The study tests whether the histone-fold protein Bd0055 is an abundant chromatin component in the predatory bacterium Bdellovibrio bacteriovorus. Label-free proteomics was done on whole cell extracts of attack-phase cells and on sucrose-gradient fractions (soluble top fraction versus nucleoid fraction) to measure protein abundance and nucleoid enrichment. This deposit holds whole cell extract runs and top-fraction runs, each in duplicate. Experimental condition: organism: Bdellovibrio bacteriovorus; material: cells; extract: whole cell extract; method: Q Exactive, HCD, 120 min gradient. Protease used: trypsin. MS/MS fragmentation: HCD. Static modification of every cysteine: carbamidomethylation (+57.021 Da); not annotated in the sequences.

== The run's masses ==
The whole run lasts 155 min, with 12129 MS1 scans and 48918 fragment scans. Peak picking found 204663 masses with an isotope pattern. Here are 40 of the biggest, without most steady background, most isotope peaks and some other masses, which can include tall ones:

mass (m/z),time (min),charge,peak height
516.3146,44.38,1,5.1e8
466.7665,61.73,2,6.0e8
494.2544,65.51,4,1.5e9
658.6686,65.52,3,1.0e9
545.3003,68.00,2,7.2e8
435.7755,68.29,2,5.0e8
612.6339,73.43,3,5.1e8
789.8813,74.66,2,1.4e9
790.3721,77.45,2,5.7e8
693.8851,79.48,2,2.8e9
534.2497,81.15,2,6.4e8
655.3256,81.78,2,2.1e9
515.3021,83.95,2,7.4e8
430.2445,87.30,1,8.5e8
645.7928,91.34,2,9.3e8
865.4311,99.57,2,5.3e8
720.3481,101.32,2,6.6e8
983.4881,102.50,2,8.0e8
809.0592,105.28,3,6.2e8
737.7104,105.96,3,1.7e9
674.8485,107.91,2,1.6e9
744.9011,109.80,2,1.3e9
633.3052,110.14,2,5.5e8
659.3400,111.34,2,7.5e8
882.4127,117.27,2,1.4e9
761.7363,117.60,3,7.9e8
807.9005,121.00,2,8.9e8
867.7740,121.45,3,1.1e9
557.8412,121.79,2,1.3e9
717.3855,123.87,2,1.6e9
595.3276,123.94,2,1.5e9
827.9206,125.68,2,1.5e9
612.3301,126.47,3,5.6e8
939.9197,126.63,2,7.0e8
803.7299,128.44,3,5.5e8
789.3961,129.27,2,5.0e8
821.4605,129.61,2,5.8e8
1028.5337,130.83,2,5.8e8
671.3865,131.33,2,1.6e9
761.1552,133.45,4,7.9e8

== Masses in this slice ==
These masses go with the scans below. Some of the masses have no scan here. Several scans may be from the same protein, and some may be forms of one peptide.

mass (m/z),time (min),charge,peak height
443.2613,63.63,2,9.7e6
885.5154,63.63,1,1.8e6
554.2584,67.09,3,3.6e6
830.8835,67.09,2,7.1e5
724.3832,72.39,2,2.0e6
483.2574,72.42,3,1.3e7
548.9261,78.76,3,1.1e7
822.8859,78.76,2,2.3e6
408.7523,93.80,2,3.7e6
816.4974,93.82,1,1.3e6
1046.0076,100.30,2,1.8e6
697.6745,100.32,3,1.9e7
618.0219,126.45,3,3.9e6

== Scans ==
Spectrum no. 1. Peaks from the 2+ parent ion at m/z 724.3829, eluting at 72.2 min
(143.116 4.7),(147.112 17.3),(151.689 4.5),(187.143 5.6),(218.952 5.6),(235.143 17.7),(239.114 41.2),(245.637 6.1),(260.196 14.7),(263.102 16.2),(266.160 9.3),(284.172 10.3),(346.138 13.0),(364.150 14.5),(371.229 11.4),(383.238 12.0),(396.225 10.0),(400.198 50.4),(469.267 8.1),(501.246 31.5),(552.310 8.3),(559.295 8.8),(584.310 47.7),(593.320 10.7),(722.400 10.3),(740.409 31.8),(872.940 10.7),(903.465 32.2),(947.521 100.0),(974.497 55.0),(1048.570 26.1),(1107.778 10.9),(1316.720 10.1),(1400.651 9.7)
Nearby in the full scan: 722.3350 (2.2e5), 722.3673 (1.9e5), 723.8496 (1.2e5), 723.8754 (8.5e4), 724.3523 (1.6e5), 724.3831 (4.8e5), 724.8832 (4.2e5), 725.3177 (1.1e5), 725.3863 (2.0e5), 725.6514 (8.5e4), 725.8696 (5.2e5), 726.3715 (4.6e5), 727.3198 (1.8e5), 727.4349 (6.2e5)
Assignments:
y1+ 147.112
y2+ 260.196
y4+ 552.310
y6+ 722.400
y8+ 947.521
y9+ 1048.570
y10++ 593.320
b3+ 400.198
b4+ 501.246
y3-H2O+ 371.229
y10-H2O++ 584.310
a2+ 235.143
internal-HT 239.114
internal-PQGI 396.225
Top candidate: YVHTPQGIYELK, 99%
From: RNA polymerase sigma-54 factor (rpoN, Q6MPK9)

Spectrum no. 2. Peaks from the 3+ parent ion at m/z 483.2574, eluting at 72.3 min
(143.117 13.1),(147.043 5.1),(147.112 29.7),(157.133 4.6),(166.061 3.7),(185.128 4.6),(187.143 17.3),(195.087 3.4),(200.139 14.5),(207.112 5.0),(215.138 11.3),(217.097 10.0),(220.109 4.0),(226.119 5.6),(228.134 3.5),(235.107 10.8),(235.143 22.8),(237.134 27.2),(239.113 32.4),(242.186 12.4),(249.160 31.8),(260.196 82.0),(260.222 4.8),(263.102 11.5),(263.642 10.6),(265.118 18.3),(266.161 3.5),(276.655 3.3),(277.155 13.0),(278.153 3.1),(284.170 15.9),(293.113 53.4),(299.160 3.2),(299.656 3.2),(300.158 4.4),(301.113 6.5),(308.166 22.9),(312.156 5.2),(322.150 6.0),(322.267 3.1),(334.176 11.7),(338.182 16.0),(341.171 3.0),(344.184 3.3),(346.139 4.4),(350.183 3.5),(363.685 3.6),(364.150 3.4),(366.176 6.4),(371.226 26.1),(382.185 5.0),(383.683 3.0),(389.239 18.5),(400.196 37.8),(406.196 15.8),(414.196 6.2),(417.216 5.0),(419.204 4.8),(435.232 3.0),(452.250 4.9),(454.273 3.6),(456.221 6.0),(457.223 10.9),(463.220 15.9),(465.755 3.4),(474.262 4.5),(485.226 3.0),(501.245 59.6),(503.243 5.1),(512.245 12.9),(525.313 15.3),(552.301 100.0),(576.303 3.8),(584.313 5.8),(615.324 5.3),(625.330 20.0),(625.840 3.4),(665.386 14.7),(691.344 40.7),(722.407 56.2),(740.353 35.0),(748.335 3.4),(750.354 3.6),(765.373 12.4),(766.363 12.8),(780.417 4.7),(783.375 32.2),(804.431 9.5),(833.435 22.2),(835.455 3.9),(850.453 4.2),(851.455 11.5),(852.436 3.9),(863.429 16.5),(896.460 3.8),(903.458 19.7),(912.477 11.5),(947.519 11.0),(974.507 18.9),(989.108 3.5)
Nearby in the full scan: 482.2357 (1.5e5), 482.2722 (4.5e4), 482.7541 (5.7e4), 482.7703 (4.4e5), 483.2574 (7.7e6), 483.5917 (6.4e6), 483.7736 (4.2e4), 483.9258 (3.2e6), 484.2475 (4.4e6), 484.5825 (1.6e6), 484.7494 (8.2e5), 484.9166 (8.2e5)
The same neutral mass as scan 1, at another charge and at about the same time. Shared peaks include that scan's b3+, b4+, y1+, y2+, y4+, y6+ and y8+.
Assignments:
y1+ 147.112
y2+ 260.196
y3+ 389.239
y4+ 552.301
y4++ 276.655
y5+ 665.386
y6+ 722.407
y8+ 947.519
y8++ 474.262
b3+ 400.196
b4+ 501.245
b6++ 363.685
b7+ 783.375
b8+ 896.460
y2-H2O+ 242.186
y3-H2O+ 371.226
y7-NH3+ 833.435
y10-H2O++ 584.313
b3-H2O+ 382.185
b7-H2O+ 765.373
b7-NH3++ 383.683
a2+ 235.143
internal-PQ 226.119
internal-VH 237.134
internal-HT 239.113
internal-IY-CO 249.160
internal-YE-CO 265.118
internal-IY 277.155
internal-YE 293.113
internal-GIY 334.176
internal-VHT 338.182
internal-IYE 406.196
internal-VHTP 435.232
internal-GIYE 463.220
Top candidate: YVHTPQGIYELK, 99%
From: RNA polymerase sigma-54 factor (rpoN, Q6MPK9)

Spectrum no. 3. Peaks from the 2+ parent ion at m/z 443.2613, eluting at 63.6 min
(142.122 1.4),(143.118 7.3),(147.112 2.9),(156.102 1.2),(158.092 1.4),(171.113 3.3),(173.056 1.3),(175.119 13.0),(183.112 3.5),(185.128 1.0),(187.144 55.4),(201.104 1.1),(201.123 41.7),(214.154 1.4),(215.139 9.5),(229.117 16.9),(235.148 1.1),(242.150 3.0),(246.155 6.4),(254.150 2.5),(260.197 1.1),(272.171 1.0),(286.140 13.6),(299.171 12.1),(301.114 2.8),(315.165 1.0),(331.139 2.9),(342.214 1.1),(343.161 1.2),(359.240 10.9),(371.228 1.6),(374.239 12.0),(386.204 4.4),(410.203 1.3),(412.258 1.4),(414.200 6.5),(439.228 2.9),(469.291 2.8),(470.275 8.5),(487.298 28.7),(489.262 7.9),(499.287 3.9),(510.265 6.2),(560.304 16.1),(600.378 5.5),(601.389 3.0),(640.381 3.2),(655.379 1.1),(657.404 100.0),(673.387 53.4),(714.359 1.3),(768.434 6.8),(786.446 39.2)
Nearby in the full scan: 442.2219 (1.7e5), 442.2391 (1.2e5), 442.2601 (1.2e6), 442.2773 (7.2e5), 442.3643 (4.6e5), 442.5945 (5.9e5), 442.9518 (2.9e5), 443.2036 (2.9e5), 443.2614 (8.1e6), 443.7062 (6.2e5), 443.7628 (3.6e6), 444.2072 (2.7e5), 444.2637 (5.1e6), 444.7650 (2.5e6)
Assignments:
y1+ 175.119
y2+ 246.155
y3+ 359.240
y4+ 487.298
y5+ 600.378
y6+ 657.404
y7+ 786.446
b2+ 229.117
b3+ 286.140
y1-NH3+ 158.092
y3-NH3+ 342.214
y4-H2O+ 469.291
y4-NH3+ 470.275
y6-NH3+ 640.381
y7-H2O+ 768.434
a2+ 201.123
internal-GI-CO 143.118
internal-GI 171.113
internal-IA 185.128
internal-IQ-CO 214.154
internal-IQ 242.150
internal-GIQ 299.171
internal-GIQI 412.258
Top candidate: VEGIQIAR, 99%
From: RNA polymerase sigma-54 factor (rpoN, Q6MPK9)

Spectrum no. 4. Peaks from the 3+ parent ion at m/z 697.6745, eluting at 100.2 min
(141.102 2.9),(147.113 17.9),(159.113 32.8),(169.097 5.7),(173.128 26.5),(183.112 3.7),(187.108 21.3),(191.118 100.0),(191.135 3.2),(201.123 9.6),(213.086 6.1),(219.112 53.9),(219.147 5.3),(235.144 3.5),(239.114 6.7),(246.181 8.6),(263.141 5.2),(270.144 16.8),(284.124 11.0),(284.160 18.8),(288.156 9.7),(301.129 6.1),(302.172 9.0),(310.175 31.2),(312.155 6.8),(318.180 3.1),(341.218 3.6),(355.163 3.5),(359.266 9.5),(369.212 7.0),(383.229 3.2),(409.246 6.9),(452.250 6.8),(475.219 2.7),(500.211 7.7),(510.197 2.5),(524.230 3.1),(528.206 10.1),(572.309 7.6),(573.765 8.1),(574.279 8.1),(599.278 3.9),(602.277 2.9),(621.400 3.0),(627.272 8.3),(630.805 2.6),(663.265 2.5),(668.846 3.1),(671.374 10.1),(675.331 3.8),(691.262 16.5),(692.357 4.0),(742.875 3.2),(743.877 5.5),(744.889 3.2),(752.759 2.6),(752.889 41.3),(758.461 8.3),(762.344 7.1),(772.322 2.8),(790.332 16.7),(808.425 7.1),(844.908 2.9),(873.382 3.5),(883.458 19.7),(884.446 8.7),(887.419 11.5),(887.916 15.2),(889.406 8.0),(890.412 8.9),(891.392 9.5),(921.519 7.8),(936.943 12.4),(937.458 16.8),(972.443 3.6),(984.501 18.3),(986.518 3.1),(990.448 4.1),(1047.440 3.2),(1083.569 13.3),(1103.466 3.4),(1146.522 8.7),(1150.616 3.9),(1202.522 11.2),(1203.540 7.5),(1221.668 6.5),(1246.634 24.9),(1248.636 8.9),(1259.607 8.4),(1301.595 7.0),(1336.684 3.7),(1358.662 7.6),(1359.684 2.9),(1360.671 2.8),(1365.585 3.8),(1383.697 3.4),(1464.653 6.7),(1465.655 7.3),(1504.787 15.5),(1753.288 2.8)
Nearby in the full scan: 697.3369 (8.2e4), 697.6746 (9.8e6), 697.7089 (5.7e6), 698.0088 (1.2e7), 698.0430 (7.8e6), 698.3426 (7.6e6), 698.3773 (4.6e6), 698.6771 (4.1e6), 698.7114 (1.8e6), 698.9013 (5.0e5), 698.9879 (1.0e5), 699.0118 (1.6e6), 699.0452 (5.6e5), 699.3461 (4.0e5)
Assignments:
y1+ 147.113
y2+ 310.175
y3+ 409.246
y4+ 572.309
y5+ 671.374
y7+ 883.458
y8+ 984.501
y9+ 1083.569
y10+ 1246.634
y11+ 1383.697
y11++ 692.357
y12++ 742.875
y15++ 887.419
y16++ 936.943
b2+ 219.112
b3+ 318.180
a2+ 191.118
internal-PDV 312.155
internal-PDVY 475.219
y15++ isotope 887.916
Top candidate: AFVSSDTHYVTPDVYVYK, 99%
From: RNA polymerase sigma-54 factor (rpoN, Q6MPK9)
Probable second peptide in the scan: SVTVTVPADATQYHYVIVK, 3+, precursor 697.71. Ions: b2+ 187.108, y2+ 246.181, b3+ 288.156, y3+ 359.266, y5+ 621.400, y7+ 921.519, y9+ 1150.616, y10+ 1221.668, y11+ 1336.684, y13+ 1504.787

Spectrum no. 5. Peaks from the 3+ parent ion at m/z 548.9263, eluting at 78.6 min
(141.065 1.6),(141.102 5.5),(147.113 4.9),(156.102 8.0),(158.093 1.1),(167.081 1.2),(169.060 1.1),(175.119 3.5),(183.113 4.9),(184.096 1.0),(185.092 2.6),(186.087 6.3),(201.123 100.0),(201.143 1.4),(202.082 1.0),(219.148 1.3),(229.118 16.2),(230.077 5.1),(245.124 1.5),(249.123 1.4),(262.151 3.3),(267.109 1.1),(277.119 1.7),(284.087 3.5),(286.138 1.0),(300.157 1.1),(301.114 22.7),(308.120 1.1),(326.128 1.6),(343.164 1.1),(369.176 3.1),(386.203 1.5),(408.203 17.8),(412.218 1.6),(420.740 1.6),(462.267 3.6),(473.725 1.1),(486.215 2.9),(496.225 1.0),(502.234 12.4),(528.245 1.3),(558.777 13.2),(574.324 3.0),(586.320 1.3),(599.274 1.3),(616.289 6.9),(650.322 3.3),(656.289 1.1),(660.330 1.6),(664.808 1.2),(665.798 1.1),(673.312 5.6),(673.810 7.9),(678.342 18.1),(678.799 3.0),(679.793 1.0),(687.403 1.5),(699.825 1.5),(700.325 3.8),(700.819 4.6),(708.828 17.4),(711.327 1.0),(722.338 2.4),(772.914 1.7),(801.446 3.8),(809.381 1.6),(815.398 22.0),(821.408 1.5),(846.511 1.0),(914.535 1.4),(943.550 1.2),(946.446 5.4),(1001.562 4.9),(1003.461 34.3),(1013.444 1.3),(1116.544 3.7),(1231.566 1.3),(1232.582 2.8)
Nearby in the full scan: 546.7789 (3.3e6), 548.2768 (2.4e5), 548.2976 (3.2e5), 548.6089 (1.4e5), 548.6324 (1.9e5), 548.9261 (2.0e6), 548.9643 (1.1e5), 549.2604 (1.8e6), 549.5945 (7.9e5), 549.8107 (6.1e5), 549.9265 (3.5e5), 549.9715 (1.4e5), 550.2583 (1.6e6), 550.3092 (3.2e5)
Assignments:
y1+ 175.119
y2+ 262.151
y4+ 462.267
y6+ 678.342
y7+ 815.398
y7++ 408.203
y8+ 946.446
y8++ 473.725
y9+ 1003.461
y9++ 502.234
y10+ 1116.544
y10++ 558.777
y11+ 1231.566
y11++ 616.289
y12++ 673.312
y13++ 708.828
b2+ 229.118
b3+ 300.157
y1-NH3+ 158.093
y2-NH3+ 245.124
y6-H2O+ 660.330
y13-H2O++ 699.825
a2+ 201.123
internal-AN 186.087
internal-ND-CO 202.082
internal-ND 230.077
internal-HE 267.109
internal-DIG 286.138
internal-AND 301.114
internal-GMH 326.128
internal-NDI 343.164
y12++ isotope 673.810
Top candidate: DIANDIGMHESTVSR, 99%
From: RNA polymerase sigma-54 factor (rpoN, Q6MPK9)

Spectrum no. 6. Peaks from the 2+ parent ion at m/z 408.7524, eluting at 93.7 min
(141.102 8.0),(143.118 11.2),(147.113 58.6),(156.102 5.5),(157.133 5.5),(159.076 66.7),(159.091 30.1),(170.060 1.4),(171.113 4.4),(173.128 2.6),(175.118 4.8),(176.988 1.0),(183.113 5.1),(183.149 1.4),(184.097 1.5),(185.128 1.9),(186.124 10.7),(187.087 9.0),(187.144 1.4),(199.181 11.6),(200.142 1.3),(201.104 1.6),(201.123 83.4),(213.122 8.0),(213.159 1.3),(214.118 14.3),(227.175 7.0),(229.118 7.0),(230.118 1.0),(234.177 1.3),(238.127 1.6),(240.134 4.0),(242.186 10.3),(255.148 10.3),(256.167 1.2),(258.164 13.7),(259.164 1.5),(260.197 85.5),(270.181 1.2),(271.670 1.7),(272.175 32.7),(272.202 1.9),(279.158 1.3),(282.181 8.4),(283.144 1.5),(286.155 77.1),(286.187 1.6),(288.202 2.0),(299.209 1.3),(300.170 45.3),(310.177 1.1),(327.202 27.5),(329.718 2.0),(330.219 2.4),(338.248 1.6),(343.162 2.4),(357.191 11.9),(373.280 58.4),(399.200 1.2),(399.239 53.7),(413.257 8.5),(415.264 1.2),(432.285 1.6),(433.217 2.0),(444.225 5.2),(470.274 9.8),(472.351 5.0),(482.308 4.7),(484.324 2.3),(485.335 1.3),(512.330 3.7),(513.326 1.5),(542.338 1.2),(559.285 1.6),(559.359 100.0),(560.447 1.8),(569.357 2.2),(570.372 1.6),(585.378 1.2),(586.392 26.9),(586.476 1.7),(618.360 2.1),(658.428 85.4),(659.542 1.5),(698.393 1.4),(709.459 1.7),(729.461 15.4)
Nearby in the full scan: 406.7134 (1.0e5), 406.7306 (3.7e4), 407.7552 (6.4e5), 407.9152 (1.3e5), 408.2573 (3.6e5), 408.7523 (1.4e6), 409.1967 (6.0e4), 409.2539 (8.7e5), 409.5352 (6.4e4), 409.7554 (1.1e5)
Assignments:
y1+ 147.113
y2+ 260.197
y3+ 373.280
y4+ 559.359
y5+ 658.428
y5++ 329.718
y6+ 729.461
b2+ 159.076
b4+ 444.225
y2-H2O+ 242.186
y4-NH3+ 542.338
y4-NH3++ 271.670
b3-H2O+ 240.134
internal-AV-CO 143.118
internal-AV 171.113
internal-LI-CO 199.181
internal-LI 227.175
internal-WL-CO 272.175
internal-VW 286.155
internal-WL 300.170
internal-AVW 357.191
internal-VWL 399.239
internal-WLI 413.257
internal-AVWL 470.274
imm. W 159.091
Top candidate: SAVWLIK, 99%
From: RNA polymerase sigma-54 factor (rpoN, Q6MPK9)

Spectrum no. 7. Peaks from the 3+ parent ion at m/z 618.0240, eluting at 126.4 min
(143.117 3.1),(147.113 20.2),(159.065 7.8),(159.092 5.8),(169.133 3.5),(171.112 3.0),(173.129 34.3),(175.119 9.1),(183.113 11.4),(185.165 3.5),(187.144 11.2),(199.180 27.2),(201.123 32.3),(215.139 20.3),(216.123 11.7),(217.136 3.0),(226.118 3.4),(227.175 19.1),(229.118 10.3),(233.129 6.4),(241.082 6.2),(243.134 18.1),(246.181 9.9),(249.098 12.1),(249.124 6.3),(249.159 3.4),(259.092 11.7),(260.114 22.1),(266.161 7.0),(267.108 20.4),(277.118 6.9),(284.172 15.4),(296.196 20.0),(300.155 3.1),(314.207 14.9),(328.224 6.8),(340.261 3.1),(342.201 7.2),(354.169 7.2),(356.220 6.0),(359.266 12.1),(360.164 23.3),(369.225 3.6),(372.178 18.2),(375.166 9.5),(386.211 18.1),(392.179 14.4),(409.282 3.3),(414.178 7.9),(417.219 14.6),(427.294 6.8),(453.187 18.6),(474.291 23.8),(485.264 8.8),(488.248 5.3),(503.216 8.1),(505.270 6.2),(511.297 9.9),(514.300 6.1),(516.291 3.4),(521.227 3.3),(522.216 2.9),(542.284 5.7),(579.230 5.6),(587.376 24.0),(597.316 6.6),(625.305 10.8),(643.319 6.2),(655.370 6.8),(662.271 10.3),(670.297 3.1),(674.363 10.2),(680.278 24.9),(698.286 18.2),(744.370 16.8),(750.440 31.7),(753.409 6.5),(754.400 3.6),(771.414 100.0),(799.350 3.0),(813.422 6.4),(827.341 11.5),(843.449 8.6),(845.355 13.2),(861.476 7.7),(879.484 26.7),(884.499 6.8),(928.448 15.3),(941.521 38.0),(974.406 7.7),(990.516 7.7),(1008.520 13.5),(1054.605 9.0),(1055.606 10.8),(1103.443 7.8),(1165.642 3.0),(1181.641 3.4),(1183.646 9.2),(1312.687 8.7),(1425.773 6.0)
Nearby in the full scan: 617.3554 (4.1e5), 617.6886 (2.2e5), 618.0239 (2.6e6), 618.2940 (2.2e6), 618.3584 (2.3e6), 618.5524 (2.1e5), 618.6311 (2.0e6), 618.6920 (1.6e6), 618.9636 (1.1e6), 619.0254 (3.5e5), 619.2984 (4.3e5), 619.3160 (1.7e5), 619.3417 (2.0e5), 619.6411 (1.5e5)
Assignments:
y1+ 147.113
y2+ 284.172
y4+ 511.297
y5+ 674.363
y6+ 771.414
y6++ 386.211
y7+ 884.499
y8+ 941.521
y9+ 1054.605
y10+ 1183.646
y11+ 1312.687
y12+ 1425.773
b2+ 201.123
b3+ 314.207
b4+ 427.294
y2-H2O+ 266.161
y10-H2O+ 1165.642
b2-H2O+ 183.113
b3-H2O+ 296.196
b4-H2O+ 409.282
a2+ 173.129
internal-ELG 300.155
internal-TII 328.224
internal-IIL 340.261
internal-LEE-H2O 354.169
internal-ILE 356.220
internal-LEE 372.178
internal-PYN 375.166
internal-ILEE 485.264
internal-LPYN 488.248
internal-PYNLH 625.305
y9+ isotope 1055.606
Top candidate: VTIILEELGLPYNLHK, 99%
From: Glutathione S-transferase family protein (Bd2066, Q6MLE5)
Probable second peptide in the scan: EHWSGTFEEYLDLVK, 3+, precursor 618.30. Ions: y2+ 246.181, b2+ 267.108, y3+ 359.266, b3+ 453.187, y4+ 474.291, y5+ 587.376, b6+ 698.286, y6+ 750.440, b7+ 845.355, y7+ 879.484, b8+ 974.406, y8+ 1008.520, b9+ 1103.443

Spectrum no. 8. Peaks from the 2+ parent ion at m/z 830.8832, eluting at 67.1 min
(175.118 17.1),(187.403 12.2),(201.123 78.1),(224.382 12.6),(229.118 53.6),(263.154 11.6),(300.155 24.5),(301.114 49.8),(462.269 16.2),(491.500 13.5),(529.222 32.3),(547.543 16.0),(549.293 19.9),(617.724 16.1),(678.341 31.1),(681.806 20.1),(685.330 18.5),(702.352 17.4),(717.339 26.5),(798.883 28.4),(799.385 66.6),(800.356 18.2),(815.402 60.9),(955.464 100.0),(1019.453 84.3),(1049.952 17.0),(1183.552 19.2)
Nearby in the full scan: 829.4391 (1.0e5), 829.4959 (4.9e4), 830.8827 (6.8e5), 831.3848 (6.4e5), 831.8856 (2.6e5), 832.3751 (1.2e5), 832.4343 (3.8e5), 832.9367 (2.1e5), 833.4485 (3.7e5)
Compared with scan 5, the neutral mass is about 15.99 Da heavier. The peaks in common include that scan's b2+, b3+, y1+, y4+, y6+ and y7+. Shifted by that mass: scan 5's y9+ to 1019.453.
Assignments:
y1+ 175.118
y4+ 462.269
y5+ 549.293
y6+ 678.341
y7+ 815.402
y9+ 1019.453
b2+ 229.118
b3+ 300.155
b5+ 529.222
a2+ 201.123
precursor-CH4SO++ 798.883
internal-AND 301.114
Top candidate: DIANDIGM(ox)HESTVSR, 99%
From: RNA polymerase sigma-54 factor (rpoN, Q6MPK9)

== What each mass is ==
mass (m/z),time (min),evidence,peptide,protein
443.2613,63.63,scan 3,VEGIQIAR,rpoN
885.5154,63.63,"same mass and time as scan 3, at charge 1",VEGIQIAR,rpoN
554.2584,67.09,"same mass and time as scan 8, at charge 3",DIANDIGM(ox)HESTVSR,rpoN
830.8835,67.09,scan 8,DIANDIGM(ox)HESTVSR,rpoN
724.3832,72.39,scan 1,YVHTPQGIYELK,rpoN
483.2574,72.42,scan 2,YVHTPQGIYELK,rpoN
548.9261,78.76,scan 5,DIANDIGMHESTVSR,rpoN
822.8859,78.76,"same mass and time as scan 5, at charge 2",DIANDIGMHESTVSR,rpoN
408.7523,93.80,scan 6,SAVWLIK,rpoN
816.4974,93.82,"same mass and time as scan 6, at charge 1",SAVWLIK,rpoN
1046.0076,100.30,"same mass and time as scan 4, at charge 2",AFVSSDTHYVTPDVYVYK,rpoN
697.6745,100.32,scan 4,AFVSSDTHYVTPDVYVYK,rpoN
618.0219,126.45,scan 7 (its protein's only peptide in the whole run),VTIILEELGLPYNLHK,Glutathione S-transferase family protein (Q6MLE5) (rests on one peptide)

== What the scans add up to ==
- Scans 1, 2, 3, 4, 5, 6 and 8: 5 peptides of RNA polymerase sigma-54 factor (rpoN, Q6MPK9). These scans cover residues 262-279, 326-332, 370-384, 390-401 and 449-456 of its 478 residues.